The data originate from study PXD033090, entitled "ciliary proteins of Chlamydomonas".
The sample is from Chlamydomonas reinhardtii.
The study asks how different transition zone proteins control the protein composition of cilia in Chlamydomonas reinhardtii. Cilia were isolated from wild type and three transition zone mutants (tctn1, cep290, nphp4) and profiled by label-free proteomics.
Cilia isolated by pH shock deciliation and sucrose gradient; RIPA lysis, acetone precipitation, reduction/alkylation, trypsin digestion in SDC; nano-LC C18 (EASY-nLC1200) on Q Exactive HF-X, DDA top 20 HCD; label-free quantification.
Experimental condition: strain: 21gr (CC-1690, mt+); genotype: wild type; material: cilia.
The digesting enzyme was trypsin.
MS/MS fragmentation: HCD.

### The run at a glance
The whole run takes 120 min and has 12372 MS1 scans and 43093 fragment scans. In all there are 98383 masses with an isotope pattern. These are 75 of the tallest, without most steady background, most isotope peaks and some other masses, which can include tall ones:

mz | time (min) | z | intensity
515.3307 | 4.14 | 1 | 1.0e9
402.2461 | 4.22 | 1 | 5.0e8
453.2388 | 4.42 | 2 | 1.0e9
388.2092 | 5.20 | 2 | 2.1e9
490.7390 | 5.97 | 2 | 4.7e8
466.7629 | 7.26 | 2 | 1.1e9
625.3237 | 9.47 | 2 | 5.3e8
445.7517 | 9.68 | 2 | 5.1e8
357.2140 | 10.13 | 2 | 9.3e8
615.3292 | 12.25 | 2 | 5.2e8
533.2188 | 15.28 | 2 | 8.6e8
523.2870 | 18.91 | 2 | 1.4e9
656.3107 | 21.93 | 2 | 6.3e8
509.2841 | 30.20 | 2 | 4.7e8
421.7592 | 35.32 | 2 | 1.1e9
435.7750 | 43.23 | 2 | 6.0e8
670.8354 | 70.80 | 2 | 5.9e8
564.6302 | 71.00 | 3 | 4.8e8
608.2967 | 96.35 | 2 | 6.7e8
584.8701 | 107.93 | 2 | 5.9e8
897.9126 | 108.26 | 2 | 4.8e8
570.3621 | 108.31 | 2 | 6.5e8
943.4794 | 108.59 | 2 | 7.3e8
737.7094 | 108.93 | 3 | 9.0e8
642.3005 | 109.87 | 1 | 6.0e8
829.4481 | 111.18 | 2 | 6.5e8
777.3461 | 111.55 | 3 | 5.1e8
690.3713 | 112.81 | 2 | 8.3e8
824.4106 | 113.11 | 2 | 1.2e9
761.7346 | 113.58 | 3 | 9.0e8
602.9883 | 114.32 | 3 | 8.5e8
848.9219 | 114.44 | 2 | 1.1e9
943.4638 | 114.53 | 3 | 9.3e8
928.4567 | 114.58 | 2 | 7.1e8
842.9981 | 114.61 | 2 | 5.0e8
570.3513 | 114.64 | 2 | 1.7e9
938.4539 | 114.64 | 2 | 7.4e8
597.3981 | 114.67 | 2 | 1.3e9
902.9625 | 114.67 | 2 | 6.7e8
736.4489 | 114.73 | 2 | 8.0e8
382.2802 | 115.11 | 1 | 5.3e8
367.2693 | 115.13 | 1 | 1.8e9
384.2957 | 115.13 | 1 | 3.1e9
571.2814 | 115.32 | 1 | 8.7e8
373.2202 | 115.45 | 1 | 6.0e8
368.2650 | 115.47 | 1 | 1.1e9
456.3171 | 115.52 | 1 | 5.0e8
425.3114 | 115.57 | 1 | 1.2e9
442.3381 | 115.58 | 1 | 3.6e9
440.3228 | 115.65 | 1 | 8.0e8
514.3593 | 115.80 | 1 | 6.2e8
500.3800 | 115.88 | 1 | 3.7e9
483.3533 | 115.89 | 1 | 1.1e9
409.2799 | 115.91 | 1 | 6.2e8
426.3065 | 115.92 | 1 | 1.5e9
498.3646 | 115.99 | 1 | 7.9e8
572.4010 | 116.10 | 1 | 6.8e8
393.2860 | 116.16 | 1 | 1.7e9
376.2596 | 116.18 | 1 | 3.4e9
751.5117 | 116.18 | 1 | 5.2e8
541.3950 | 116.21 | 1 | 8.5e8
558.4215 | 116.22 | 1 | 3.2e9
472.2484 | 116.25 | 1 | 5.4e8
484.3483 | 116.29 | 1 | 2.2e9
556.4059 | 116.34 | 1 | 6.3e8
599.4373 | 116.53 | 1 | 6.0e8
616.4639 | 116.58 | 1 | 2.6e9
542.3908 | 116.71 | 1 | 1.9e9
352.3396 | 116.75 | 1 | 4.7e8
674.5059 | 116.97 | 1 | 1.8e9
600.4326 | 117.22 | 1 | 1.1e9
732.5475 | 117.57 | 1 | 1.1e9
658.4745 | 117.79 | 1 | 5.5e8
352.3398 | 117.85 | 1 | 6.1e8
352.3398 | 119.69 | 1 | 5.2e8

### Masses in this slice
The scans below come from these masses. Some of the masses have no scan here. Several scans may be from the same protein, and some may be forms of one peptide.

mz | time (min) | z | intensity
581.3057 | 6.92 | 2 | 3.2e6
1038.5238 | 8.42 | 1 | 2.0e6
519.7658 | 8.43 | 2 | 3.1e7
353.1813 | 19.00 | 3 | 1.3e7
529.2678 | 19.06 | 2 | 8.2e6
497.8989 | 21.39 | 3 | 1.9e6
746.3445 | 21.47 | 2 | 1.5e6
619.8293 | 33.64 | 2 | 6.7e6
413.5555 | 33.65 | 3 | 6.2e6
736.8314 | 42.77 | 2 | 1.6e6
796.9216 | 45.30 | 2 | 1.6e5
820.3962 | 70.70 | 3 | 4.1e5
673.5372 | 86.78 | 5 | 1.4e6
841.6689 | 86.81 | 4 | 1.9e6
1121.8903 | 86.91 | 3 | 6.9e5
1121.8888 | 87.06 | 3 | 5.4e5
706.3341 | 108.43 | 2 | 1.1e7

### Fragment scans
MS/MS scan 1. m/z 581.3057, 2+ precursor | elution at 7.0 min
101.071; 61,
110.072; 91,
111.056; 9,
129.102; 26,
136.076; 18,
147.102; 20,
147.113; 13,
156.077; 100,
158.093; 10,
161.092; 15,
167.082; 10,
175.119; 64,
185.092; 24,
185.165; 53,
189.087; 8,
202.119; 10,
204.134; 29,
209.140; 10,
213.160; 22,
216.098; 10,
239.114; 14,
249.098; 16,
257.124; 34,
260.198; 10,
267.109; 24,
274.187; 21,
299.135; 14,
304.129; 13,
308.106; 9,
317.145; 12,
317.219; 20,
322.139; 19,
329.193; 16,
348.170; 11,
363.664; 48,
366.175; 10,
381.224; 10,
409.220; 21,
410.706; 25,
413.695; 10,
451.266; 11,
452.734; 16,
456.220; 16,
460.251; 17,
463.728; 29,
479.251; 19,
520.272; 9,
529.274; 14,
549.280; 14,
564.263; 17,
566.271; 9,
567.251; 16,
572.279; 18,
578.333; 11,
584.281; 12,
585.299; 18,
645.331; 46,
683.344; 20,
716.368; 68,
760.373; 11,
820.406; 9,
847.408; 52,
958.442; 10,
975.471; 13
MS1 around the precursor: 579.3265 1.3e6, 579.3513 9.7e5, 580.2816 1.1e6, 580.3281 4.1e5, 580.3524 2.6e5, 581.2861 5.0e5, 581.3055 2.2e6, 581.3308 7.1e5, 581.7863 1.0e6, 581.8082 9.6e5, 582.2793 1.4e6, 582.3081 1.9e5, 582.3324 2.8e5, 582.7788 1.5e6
Peptide: VIEHVQAQTH
Certainty: 99%
Not ruled out: none in contention
Protein: Uncharacterized protein (CHLRE_02g095149v5, A0A2K3E1X6)
Peak assignments: {"156.08": "y1", "257.12": "y2", "456.22": "y4", "584.28": "y5", "683.34": "y6", "820.41": "y7", "410.71": "y7^2", "213.16": "b2", "578.33": "b5", "239.11": "y2-18", "566.27": "y5-18", "567.25": "y5-17", "185.17": "a2", "366.18": "EHV internal", "101.07": "imm Q", "110.07": "imm H"}

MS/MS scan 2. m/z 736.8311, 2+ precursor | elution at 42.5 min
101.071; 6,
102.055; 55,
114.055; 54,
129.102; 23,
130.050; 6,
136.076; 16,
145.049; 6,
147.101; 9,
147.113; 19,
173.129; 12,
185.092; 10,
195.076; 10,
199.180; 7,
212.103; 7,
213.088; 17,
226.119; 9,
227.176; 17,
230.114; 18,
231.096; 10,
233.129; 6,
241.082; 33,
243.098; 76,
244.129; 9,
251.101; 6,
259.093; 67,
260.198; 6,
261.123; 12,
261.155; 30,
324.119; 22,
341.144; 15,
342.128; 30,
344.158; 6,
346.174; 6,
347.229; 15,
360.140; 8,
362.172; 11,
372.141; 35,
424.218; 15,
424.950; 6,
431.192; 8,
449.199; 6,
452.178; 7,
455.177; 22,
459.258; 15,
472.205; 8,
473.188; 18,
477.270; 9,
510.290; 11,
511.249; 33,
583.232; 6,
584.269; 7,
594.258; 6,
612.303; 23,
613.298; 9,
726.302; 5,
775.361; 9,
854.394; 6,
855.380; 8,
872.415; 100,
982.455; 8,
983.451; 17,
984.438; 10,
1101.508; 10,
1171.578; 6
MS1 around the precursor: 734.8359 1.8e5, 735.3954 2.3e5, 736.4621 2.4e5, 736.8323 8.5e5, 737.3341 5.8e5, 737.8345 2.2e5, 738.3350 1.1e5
Peptide: [+42.0106]-AEETQPYTSYNK
Certainty: 99%
Not ruled out: none in contention
Protein: Uncharacterized protein (CHLRE_02g095149v5, A0A2K3E1X6)
Peak assignments: {"147.11": "y1", "261.16": "y2", "424.22": "y3", "511.25": "y4", "612.30": "y5", "775.36": "y6", "872.42": "y7", "1101.51": "y9", "114.06": "b1", "243.10": "b2", "372.14": "b3", "473.19": "b4", "129.10": "y1-18", "244.13": "y2-17", "854.39": "y7-18", "855.38": "y7-17", "982.46": "y8-18", "983.45": "y8-17", "455.18": "b4-18", "583.23": "b5-18", "212.10": "TQ-18 internal", "213.09": "ET-18 internal", "226.12": "QP internal", "230.11": "TQ internal", "231.10": "ET internal", "233.13": "PY-28 internal", "241.08": "EE-18 internal", "251.10": "SY internal", "259.09": "EE internal", "261.12": "PY internal", "342.13": "EET-18 internal", "344.16": "PYT-18 internal", "360.14": "EET internal", "362.17": "PYT internal", "449.20": "PYTS internal", "101.07": "imm Q", "102.06": "imm E", "136.08": "imm Y"}

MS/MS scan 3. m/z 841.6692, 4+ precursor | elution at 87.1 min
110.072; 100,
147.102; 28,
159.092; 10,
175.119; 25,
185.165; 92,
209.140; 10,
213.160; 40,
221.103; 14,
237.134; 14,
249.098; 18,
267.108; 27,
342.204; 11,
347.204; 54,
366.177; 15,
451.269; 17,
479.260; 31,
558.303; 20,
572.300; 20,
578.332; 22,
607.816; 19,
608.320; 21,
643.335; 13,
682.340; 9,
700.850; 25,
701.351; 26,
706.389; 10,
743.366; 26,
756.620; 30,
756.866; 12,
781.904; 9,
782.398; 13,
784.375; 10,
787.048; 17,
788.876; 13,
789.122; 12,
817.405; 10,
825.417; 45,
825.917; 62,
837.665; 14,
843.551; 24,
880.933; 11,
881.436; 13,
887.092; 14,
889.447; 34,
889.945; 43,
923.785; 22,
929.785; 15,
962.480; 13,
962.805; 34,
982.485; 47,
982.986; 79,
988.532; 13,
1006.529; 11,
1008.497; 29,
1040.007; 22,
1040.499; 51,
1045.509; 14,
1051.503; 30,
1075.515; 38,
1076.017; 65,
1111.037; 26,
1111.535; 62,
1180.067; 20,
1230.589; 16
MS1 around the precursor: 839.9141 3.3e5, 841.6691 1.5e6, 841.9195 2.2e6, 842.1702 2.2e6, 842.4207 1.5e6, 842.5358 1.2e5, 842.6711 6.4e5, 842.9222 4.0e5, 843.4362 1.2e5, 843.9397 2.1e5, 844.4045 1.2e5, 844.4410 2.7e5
Peptide: VIEHVQAQTHAADWQSTVQATYRPPSDATR
Certainty: 99%
Not ruled out: none in contention
Protein: Uncharacterized protein (CHLRE_02g095149v5, A0A2K3E1X6)
Peak assignments: {"175.12": "y1", "347.20": "y3", "743.37": "y7", "781.90": "y14^2", "825.42": "y15^2", "889.45": "y16^2", "982.49": "y17^2", "1040.01": "y18^2", "1075.52": "y19^2", "1111.04": "y20^2", "962.48": "y26^3", "213.16": "b2", "342.20": "b3", "479.26": "b4", "578.33": "b5", "706.39": "b6", "1006.53": "b9", "572.30": "b10^2", "607.82": "b11^2", "643.34": "b12^2", "700.85": "b13^2", "1045.51": "y9-17", "880.93": "y16-17^2", "988.53": "b9-18", "185.17": "a2", "451.27": "a4", "209.14": "HV-28 internal", "237.13": "HV internal", "249.10": "EH-18 internal", "267.11": "EH internal", "366.18": "EHV internal", "110.07": "imm H", "159.09": "imm W", "608.32": "b11^2 13C", "701.35": "b13^2 13C", "825.92": "y15^2 13C", "881.44": "y16-17^2 13C", "889.95": "y16^2 13C", "982.99": "y17^2 13C", "1076.02": "y19^2 13C", "1111.54": "y20^2 13C"}

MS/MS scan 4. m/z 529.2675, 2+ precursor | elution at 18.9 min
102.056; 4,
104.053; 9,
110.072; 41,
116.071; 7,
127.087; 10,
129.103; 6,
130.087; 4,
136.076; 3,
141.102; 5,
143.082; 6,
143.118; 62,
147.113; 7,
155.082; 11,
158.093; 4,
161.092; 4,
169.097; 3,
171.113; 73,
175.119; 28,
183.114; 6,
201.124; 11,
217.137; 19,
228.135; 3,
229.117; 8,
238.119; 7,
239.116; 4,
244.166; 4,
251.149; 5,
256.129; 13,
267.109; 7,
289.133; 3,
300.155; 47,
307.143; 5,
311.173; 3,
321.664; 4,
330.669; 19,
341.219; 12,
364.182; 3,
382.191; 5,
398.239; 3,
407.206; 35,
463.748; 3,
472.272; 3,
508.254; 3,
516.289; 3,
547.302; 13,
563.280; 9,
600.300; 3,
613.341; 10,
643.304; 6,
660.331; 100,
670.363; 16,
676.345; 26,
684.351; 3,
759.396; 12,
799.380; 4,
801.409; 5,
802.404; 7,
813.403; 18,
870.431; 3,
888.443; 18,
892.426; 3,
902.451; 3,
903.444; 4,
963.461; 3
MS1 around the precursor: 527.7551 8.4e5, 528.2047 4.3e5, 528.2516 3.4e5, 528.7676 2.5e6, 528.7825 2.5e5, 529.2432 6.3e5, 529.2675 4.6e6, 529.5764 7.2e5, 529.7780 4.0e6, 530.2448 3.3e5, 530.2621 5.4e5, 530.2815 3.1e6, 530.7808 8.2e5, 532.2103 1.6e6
Peptide: MLHEQLMR
Certainty: 99%
Not ruled out: none in contention
Protein: Uncharacterized protein (CHLRE_02g095149v5, A0A2K3E1X6)
Peak assignments: {"175.12": "y1", "547.30": "y4", "676.35": "y5", "813.40": "y6", "407.21": "y6^2", "463.75": "y7^2", "382.19": "b3", "158.09": "y1-17", "289.13": "y2-17", "364.18": "b3-18", "217.14": "a2", "508.25": "LHEQ internal", "102.06": "imm E", "104.05": "imm M", "110.07": "imm H"}
Probable second peptide in the scan: AVEVPGTTER, charge 2, m/z 529.78; its peaks: b2 171.11, b3 300.16, y5 563.28, y6 660.33, y7 759.40, y8 888.44

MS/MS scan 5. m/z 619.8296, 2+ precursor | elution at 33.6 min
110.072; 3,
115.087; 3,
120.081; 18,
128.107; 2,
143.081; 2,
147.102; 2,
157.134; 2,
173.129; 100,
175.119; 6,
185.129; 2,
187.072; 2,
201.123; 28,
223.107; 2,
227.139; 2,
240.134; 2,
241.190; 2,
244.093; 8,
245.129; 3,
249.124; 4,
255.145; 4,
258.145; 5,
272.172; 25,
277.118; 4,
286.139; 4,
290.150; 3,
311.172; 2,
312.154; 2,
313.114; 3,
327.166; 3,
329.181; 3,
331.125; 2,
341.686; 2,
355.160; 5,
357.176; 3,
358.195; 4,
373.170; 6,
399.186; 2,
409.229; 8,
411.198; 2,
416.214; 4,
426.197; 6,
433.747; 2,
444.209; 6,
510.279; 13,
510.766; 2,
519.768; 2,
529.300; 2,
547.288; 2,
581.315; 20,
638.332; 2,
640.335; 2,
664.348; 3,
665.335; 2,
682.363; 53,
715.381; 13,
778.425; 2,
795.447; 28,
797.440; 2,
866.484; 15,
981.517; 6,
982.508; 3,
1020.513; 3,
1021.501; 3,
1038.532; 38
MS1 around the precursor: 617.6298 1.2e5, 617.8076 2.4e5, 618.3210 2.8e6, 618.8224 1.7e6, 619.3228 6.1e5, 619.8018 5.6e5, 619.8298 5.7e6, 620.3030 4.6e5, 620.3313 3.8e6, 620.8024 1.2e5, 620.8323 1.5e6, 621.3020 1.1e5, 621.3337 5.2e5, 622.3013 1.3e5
Peptide: SLGDALTATHPR
Certainty: 99%
Not ruled out: none in contention
Protein: Uncharacterized protein (CHLRE_02g095149v5, A0A2K3E1X6)
Peak assignments: {"175.12": "y1", "272.17": "y2", "409.23": "y3", "510.28": "y4", "581.32": "y5", "682.36": "y6", "341.69": "y6^2", "795.45": "y7", "866.48": "y8", "433.75": "y8^2", "981.52": "y9", "1038.53": "y10", "519.77": "y10^2", "201.12": "b2", "258.15": "b3", "373.17": "b4", "444.21": "b5", "255.15": "y2-17", "664.35": "y6-18", "665.34": "y6-17", "778.43": "y7-17", "1020.51": "y10-18", "1021.50": "y10-17", "510.77": "y10-18^2", "240.13": "b3-18", "355.16": "b4-18", "426.20": "b5-18", "640.34": "b7-18", "173.13": "a2", "416.21": "a5", "157.13": "AL-28 internal", "185.13": "AL internal", "187.07": "DA internal", "244.09": "GDA internal", "286.14": "LGD internal", "357.18": "LGDA internal", "411.20": "TATH internal", "110.07": "imm H"}

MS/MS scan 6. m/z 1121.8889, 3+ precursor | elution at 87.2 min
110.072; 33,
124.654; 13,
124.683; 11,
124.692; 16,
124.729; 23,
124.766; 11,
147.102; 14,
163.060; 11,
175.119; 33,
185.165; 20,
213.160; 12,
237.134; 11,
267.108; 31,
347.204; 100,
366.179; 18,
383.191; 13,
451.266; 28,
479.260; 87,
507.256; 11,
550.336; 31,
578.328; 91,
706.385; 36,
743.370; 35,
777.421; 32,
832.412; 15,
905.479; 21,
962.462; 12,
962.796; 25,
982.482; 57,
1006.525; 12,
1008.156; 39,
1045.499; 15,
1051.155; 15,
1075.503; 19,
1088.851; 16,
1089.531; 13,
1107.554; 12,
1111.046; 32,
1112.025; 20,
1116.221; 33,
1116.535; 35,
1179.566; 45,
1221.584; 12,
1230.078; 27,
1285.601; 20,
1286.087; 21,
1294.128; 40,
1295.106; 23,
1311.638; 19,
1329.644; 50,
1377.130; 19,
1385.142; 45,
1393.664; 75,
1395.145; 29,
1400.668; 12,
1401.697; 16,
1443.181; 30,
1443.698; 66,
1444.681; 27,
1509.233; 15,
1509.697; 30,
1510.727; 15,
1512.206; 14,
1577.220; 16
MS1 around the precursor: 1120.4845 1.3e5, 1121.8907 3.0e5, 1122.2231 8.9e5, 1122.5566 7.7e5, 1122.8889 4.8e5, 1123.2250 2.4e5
The same neutral mass as scan 3, in a different charge state and at about the same time. Recurring here: that scan's b6, b9, y1, y3, y7, y17^2, y19^2 and y20^2.
Peptide: VIEHVQAQTHAADWQSTVQATYRPPSDATR
Certainty: 90%
Not ruled out: none in contention
Protein: Uncharacterized protein (CHLRE_02g095149v5, A0A2K3E1X6)
Peak assignments: {"175.12": "y1", "347.20": "y3", "743.37": "y7", "982.48": "y17^2", "1075.50": "y19^2", "1111.05": "y20^2", "1179.57": "y21^2", "1230.08": "y22^2", "1294.13": "y23^2", "1329.64": "y24^2", "1393.66": "y25^2", "1443.18": "y26^2", "1008.16": "y27^3", "213.16": "b2", "479.26": "b4", "578.33": "b5", "706.39": "b6", "777.42": "b7", "905.48": "b8", "1006.53": "b9", "1400.67": "b13", "1509.23": "b27^2", "1045.50": "y9-17", "1221.58": "y22-17^2", "1285.60": "y23-17^2", "1385.14": "y25-17^2", "185.17": "a2", "451.27": "a4", "550.34": "a5", "1116.22": "parent-17^3", "237.13": "HV internal", "267.11": "EH internal", "366.18": "EHV internal", "110.07": "imm H"}

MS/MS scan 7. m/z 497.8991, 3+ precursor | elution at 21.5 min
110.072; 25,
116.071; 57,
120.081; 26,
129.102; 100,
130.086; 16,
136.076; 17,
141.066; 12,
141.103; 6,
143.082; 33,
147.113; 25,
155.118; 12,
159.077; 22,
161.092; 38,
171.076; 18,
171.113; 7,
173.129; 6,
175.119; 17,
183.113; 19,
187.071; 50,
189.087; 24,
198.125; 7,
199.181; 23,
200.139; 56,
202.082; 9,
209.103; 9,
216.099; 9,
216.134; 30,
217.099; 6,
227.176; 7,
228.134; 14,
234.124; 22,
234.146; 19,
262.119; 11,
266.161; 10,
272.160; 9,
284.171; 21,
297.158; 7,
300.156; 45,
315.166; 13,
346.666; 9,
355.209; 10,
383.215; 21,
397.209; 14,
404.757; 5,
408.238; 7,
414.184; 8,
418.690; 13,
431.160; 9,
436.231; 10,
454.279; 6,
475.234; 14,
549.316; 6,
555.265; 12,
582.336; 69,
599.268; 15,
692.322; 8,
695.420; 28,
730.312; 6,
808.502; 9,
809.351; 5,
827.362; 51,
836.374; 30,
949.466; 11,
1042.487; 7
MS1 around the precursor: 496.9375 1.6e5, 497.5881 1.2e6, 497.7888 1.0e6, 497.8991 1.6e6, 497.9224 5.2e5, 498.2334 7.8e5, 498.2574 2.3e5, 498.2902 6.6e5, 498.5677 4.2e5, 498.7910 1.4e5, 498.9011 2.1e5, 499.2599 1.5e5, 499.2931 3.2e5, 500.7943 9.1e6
Peptide: STNFSKPMSDYSK
Certainty: 99%
Not ruled out: none in contention
Protein: Uncharacterized protein (CHLRE_02g095149v5, A0A2K3E1X6)
Peak assignments: {"147.11": "y1", "234.15": "y2", "397.21": "y3", "599.27": "y5", "730.31": "y6", "827.36": "y7", "414.18": "y7^2", "1042.49": "y9", "189.09": "b2", "129.10": "y1-18", "130.09": "y1-17", "216.13": "y2-18", "809.35": "y7-18", "171.08": "b2-18", "161.09": "a2", "431.16": "PMSD internal", "120.08": "imm F", "136.08": "imm Y"}
Probable second peptide in the scan: NLNSLIGSHGDHAR, charge 3, m/z 497.59; its peaks: y1 175.12, b2 228.13, y3 383.22, y5 555.27, y6 692.32, y8 836.37, y9 949.47

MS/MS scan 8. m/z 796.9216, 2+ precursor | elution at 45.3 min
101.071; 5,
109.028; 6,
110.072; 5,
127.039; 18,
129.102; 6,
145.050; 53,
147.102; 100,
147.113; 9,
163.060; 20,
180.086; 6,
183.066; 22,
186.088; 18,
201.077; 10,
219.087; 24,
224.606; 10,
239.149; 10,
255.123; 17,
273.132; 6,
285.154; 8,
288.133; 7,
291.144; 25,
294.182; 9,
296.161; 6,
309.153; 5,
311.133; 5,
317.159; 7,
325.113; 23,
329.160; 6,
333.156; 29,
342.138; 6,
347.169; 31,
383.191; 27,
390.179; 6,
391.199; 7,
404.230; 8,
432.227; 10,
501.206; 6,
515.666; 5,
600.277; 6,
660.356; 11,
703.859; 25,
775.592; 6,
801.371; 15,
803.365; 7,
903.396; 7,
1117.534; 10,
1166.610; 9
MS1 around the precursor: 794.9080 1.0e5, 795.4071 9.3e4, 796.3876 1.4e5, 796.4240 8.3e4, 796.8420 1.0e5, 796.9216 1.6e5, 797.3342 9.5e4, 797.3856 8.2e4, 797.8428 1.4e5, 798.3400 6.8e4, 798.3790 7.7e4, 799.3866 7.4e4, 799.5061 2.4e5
Peptide: no confident match

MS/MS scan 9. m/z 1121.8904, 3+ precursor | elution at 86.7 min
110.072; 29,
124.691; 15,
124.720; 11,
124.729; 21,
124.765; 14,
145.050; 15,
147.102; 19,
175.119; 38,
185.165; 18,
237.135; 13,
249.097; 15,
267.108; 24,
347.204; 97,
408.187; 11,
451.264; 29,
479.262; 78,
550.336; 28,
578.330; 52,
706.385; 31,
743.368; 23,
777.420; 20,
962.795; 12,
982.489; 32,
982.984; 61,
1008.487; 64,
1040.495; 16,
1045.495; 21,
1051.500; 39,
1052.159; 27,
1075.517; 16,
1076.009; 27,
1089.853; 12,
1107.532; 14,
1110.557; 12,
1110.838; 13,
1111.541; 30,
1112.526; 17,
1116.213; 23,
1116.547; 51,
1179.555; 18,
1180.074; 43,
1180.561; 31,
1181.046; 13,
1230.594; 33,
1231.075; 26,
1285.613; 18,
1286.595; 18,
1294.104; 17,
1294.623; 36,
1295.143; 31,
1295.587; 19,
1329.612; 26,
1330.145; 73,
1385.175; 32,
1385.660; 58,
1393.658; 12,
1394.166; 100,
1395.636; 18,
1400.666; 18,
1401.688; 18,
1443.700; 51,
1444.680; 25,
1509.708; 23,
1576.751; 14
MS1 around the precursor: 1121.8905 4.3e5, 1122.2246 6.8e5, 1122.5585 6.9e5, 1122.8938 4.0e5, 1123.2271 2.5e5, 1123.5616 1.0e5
Same neutral mass as scan 3, in a different charge state and at about the same time. Recurring here: that scan's b4, b5, b6, y1, y3, y7, y17^2 and y19^2.
Peptide: VIEHVQAQTHAADWQSTVQATYRPPSDATR
Certainty: 90%
Not ruled out: none in contention
Protein: Uncharacterized protein (CHLRE_02g095149v5, A0A2K3E1X6)
Peak assignments: {"175.12": "y1", "347.20": "y3", "743.37": "y7", "982.49": "y17^2", "1075.52": "y19^2", "1179.56": "y21^2", "1294.10": "y23^2", "1329.61": "y24^2", "1393.66": "y25^2", "479.26": "b4", "578.33": "b5", "706.39": "b6", "777.42": "b7", "1400.67": "b13", "1045.50": "y9-17", "1285.61": "y23-17^2", "1385.18": "y25-17^2", "185.17": "a2", "451.26": "a4", "550.34": "a5", "1116.21": "parent-17^3", "110.07": "imm H", "982.98": "y17^2 13C", "1076.01": "y19^2 13C", "1116.55": "parent-17^3 13C"}

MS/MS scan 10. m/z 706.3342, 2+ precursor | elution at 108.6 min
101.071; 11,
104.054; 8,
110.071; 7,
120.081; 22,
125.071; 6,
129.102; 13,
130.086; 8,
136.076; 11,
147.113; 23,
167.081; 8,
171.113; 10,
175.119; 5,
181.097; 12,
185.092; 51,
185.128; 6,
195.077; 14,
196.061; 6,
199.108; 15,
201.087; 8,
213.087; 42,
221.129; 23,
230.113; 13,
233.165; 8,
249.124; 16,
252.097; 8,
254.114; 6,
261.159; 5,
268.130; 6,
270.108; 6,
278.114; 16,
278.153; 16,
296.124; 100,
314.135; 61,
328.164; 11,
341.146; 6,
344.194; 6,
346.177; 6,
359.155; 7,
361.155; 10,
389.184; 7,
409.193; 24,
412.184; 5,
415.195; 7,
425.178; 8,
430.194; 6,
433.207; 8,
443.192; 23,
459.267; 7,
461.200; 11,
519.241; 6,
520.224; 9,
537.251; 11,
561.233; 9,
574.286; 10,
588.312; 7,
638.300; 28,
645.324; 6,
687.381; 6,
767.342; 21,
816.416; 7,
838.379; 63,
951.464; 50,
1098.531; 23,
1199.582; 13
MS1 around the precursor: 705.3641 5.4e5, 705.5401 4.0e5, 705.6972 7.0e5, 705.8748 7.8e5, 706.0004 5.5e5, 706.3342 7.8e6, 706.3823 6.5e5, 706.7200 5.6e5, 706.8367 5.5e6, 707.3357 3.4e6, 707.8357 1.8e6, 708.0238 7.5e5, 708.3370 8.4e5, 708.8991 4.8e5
Peptide: DPTFLAETQMMK
Certainty: 99%
Not ruled out: none in contention
Protein: Uncharacterized protein (CHLRE_02g095149v5, A0A2K3E1X6)
Peak assignments: {"147.11": "y1", "278.15": "y2", "409.19": "y3", "537.25": "y4", "638.30": "y5", "767.34": "y6", "838.38": "y7", "951.46": "y8", "1098.53": "y9", "1199.58": "y10", "213.09": "b2", "314.14": "b3", "461.20": "b4", "574.29": "b5", "645.32": "b6", "129.10": "y1-18", "130.09": "y1-17", "519.24": "y4-18", "520.22": "y4-17", "195.08": "b2-18", "296.12": "b3-18", "443.19": "b4-18", "185.09": "a2", "433.21": "a4", "171.11": "PT-28 internal", "181.10": "PT-18 internal", "185.13": "LA internal", "199.11": "PT internal", "201.09": "AE internal", "221.13": "TF-28 internal", "230.11": "TQ internal", "233.17": "FL-28 internal", "249.12": "TF internal", "261.16": "FL internal", "328.16": "PTF-18 internal", "341.15": "ETQ-18 internal", "346.18": "PTF internal", "359.16": "ETQ internal", "361.16": "TQM internal", "430.19": "AETQ internal", "101.07": "imm Q", "104.05": "imm M", "120.08": "imm F"}

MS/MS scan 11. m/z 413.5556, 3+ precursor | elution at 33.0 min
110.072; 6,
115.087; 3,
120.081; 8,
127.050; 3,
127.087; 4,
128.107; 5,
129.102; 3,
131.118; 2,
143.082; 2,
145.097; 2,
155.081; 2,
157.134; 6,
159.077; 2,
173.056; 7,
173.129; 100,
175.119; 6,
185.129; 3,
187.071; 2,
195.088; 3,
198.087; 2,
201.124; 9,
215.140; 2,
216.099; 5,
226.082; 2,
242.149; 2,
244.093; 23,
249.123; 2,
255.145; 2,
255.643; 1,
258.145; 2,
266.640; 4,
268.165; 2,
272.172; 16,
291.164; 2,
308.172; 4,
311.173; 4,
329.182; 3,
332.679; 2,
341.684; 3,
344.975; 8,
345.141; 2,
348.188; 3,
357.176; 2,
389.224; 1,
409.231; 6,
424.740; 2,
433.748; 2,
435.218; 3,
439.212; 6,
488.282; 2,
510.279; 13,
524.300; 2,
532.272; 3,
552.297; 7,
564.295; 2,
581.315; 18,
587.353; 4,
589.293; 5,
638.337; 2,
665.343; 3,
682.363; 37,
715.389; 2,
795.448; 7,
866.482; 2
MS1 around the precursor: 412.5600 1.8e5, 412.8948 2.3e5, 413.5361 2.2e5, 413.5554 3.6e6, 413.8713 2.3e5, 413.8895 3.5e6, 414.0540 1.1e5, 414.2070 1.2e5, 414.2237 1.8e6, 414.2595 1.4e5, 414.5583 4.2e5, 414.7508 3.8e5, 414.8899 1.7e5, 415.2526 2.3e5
The same neutral mass as scan 5, at another charge. Shared peaks include that scan's y3, y4, y5, y6, y6^2, y7, y8 and y8^2.
Peptide: SLGDALTATHPR
Certainty: 99%
Not ruled out: none in contention
Protein: Uncharacterized protein (CHLRE_02g095149v5, A0A2K3E1X6)
Peak assignments: {"175.12": "y1", "272.17": "y2", "409.23": "y3", "510.28": "y4", "255.64": "y4^2", "581.32": "y5", "291.16": "y5^2", "682.36": "y6", "341.68": "y6^2", "795.45": "y7", "866.48": "y8", "433.75": "y8^2", "201.12": "b2", "258.15": "b3", "255.15": "y2-17", "564.30": "y5-17", "665.34": "y6-17", "332.68": "y6-18^2", "389.22": "y7-18^2", "424.74": "y8-18^2", "173.13": "a2", "157.13": "AL-28 internal", "159.08": "DA-28 internal", "173.06": "GD internal", "185.13": "AL internal", "187.07": "DA internal", "215.14": "LT internal", "244.09": "GDA internal", "357.18": "LGDA internal", "110.07": "imm H"}

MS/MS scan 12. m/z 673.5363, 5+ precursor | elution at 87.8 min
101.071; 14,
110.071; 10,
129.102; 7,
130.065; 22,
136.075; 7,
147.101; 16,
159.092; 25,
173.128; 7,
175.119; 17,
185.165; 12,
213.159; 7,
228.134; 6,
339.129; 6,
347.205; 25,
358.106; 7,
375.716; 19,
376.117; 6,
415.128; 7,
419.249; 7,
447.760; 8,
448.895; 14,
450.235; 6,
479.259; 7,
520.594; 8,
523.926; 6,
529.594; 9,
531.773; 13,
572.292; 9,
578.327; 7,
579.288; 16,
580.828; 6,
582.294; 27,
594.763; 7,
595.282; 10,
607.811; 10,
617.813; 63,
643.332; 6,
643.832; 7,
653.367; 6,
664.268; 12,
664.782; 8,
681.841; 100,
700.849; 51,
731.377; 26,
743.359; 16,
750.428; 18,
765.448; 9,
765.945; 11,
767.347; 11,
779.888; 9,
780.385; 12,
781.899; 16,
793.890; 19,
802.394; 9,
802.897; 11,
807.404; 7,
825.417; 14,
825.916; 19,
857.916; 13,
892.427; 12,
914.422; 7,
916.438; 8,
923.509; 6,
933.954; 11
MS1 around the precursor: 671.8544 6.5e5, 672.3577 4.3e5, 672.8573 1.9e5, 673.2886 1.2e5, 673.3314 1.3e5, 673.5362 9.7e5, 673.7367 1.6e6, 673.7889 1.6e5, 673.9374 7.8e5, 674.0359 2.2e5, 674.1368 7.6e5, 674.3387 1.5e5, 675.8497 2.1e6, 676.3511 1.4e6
Same neutral mass as scan 6, in a different charge state. Recurring here: scan 6's b2, b4, b5, y1, y3 and y7.
Peptide: VIEHVQAQTHAADWQSTVQATYRPPSDATR
Certainty: 99%
Not ruled out: none in contention
Protein: Uncharacterized protein (CHLRE_02g095149v5, A0A2K3E1X6)
Peak assignments: {"175.12": "y1", "347.21": "y3", "743.36": "y7", "450.24": "y8^2", "531.77": "y9^2", "582.29": "y10^2", "617.81": "y11^2", "681.84": "y12^2", "731.38": "y13^2", "781.90": "y14^2", "825.42": "y15^2", "213.16": "b2", "479.26": "b4", "578.33": "b5", "572.29": "b10^2", "607.81": "b11^2", "643.33": "b12^2", "700.85": "b13^2", "793.89": "b14^2", "529.59": "b14^3", "857.92": "b15^2", "892.43": "b16-18^2", "185.17": "a2", "228.13": "VQ internal", "101.07": "imm Q", "110.07": "imm H", "136.08": "imm Y", "159.09": "imm W", "643.83": "b12^2 13C", "825.92": "y15^2 13C"}

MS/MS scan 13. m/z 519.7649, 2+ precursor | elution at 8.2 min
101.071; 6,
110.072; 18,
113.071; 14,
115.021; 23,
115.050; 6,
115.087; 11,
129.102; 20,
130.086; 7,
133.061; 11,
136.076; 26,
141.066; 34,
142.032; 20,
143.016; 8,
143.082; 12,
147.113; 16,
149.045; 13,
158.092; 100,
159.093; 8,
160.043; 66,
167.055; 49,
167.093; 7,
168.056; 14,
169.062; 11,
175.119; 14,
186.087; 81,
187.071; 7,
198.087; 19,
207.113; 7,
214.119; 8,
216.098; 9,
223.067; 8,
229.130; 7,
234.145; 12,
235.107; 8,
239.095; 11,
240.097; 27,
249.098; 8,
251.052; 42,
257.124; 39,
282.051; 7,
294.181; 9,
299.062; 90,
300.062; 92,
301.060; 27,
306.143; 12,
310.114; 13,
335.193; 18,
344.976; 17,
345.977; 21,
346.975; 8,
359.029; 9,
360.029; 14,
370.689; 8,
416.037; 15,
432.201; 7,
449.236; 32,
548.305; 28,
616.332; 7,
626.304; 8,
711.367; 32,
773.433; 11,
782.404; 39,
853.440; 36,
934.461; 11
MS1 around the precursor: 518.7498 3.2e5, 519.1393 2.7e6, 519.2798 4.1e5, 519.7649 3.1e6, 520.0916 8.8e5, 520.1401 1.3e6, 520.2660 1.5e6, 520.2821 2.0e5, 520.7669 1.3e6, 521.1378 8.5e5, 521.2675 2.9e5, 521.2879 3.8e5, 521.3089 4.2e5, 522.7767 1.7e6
Peptide: NAAAYVNTSK
Certainty: 99%
Not ruled out: none in contention
Protein: Uncharacterized protein (CHLRE_02g095149v5, A0A2K3E1X6)
Peak assignments: {"147.11": "y1", "234.15": "y2", "335.19": "y3", "449.24": "y4", "548.31": "y5", "711.37": "y6", "782.40": "y7", "853.44": "y8", "186.09": "b2", "257.12": "b3", "129.10": "y1-18", "130.09": "y1-17", "169.06": "b2-17", "240.10": "b3-17", "158.09": "a2", "229.13": "a3", "214.12": "AAA internal", "306.14": "AAY internal", "136.08": "imm Y"}

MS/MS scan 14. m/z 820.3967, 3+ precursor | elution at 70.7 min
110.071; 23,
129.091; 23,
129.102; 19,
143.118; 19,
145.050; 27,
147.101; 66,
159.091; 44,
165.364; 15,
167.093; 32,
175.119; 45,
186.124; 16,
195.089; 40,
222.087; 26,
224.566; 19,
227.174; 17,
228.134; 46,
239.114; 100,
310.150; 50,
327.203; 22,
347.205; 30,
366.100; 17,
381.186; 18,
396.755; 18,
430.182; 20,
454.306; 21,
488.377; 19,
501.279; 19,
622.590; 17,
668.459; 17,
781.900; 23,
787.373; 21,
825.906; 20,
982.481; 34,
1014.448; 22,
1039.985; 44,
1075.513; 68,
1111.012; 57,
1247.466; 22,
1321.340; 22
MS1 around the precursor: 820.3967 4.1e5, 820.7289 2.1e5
Relative to scan 6, the neutral mass is about 904.48 Da lighter. The peaks in common include that scan's y1, y3, y17^2 and y19^2.
Peptide: THAADWQSTVQATYRPPSDATR
Certainty: 90%
Not ruled out: none in contention
Protein: Uncharacterized protein (CHLRE_02g095149v5, A0A2K3E1X6)
Peak assignments: {"175.12": "y1", "347.21": "y3", "781.90": "y14^2", "982.48": "y17^2", "1039.99": "y18^2", "1075.51": "y19^2", "239.11": "b2", "310.15": "b3", "381.19": "b4", "228.13": "VQ internal", "110.07": "imm H", "159.09": "imm W"}

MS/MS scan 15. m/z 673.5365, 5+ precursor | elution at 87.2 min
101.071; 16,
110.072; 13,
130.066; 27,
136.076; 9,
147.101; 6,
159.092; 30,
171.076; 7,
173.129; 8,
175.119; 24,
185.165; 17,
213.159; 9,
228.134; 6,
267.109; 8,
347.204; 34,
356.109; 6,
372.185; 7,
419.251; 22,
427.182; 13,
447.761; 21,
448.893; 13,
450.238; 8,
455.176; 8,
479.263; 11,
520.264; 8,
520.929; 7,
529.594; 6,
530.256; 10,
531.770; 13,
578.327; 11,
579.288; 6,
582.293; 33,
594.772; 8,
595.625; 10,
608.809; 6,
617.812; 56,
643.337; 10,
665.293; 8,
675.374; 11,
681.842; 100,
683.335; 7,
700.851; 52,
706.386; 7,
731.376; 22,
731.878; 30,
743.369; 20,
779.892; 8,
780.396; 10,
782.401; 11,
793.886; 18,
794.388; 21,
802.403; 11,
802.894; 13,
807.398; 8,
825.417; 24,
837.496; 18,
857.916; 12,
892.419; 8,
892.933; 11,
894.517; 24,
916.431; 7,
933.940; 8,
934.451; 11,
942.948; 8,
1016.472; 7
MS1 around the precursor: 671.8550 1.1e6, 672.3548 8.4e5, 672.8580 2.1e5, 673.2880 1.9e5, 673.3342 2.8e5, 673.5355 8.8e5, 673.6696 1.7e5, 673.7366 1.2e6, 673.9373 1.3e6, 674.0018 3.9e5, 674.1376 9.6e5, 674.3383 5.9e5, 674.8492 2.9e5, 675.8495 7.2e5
The same precursor as scan 12. Shared peaks include that scan's y7, y8^2, y9^2, y10^2, y11^2, y12^2, y13^2 and y15^2.
Peptide: VIEHVQAQTHAADWQSTVQATYRPPSDATR
Certainty: 99%
Not ruled out: none in contention
Protein: Uncharacterized protein (CHLRE_02g095149v5, A0A2K3E1X6)
Peak assignments: {"175.12": "y1", "347.20": "y3", "743.37": "y7", "372.19": "y7^2", "450.24": "y8^2", "531.77": "y9^2", "582.29": "y10^2", "617.81": "y11^2", "681.84": "y12^2", "731.38": "y13^2", "825.42": "y15^2", "213.16": "b2", "479.26": "b4", "578.33": "b5", "706.39": "b6", "643.34": "b12^2", "700.85": "b13^2", "793.89": "b14^2", "529.59": "b14^3", "857.92": "b15^2", "608.81": "y11-18^2", "942.95": "b17-18^2", "185.17": "a2", "228.13": "VQ internal", "267.11": "EH internal", "101.07": "imm Q", "110.07": "imm H", "136.08": "imm Y", "159.09": "imm W", "731.88": "y13^2 13C", "794.39": "b14^2 13C"}

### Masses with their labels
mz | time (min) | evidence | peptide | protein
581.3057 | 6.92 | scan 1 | VIEHVQAQTH | Uncharacterized protein (A0A2K3E1X6)
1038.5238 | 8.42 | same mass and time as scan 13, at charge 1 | NAAAYVNTSK | Uncharacterized protein (A0A2K3E1X6)
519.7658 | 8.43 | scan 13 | NAAAYVNTSK | Uncharacterized protein (A0A2K3E1X6)
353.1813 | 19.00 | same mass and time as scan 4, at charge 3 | MLHEQLMR | Uncharacterized protein (A0A2K3E1X6)
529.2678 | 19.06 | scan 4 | MLHEQLMR | Uncharacterized protein (A0A2K3E1X6)
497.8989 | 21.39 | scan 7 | STNFSKPMSDYSK | Uncharacterized protein (A0A2K3E1X6)
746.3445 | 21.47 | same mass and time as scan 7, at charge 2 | STNFSKPMSDYSK | Uncharacterized protein (A0A2K3E1X6)
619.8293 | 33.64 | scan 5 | SLGDALTATHPR | Uncharacterized protein (A0A2K3E1X6)
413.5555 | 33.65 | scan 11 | SLGDALTATHPR | Uncharacterized protein (A0A2K3E1X6)
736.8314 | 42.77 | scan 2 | [+42.0106]-AEETQPYTSYNK | Uncharacterized protein (A0A2K3E1X6)
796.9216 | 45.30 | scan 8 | no label | -
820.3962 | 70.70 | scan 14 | THAADWQSTVQATYRPPSDATR | Uncharacterized protein (A0A2K3E1X6)
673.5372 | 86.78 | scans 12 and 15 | VIEHVQAQTHAADWQSTVQATYRPPSDATR | Uncharacterized protein (A0A2K3E1X6)
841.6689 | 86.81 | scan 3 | VIEHVQAQTHAADWQSTVQATYRPPSDATR | Uncharacterized protein (A0A2K3E1X6)
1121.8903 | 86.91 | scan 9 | VIEHVQAQTHAADWQSTVQATYRPPSDATR | Uncharacterized protein (A0A2K3E1X6)
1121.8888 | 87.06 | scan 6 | VIEHVQAQTHAADWQSTVQATYRPPSDATR | Uncharacterized protein (A0A2K3E1X6)
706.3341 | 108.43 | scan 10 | DPTFLAETQMMK | Uncharacterized protein (A0A2K3E1X6)

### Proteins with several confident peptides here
- Scans 1, 2, 3, 4, 5, 6, 7, 9, 10, 11, 12, 13, 14 and 15: 9 peptides of Uncharacterized protein (CHLRE_02g095149v5, A0A2K3E1X6). These scans cover residues 2-13, 58-109, 116-123, 179-190 and 251-263 of its 268 residues.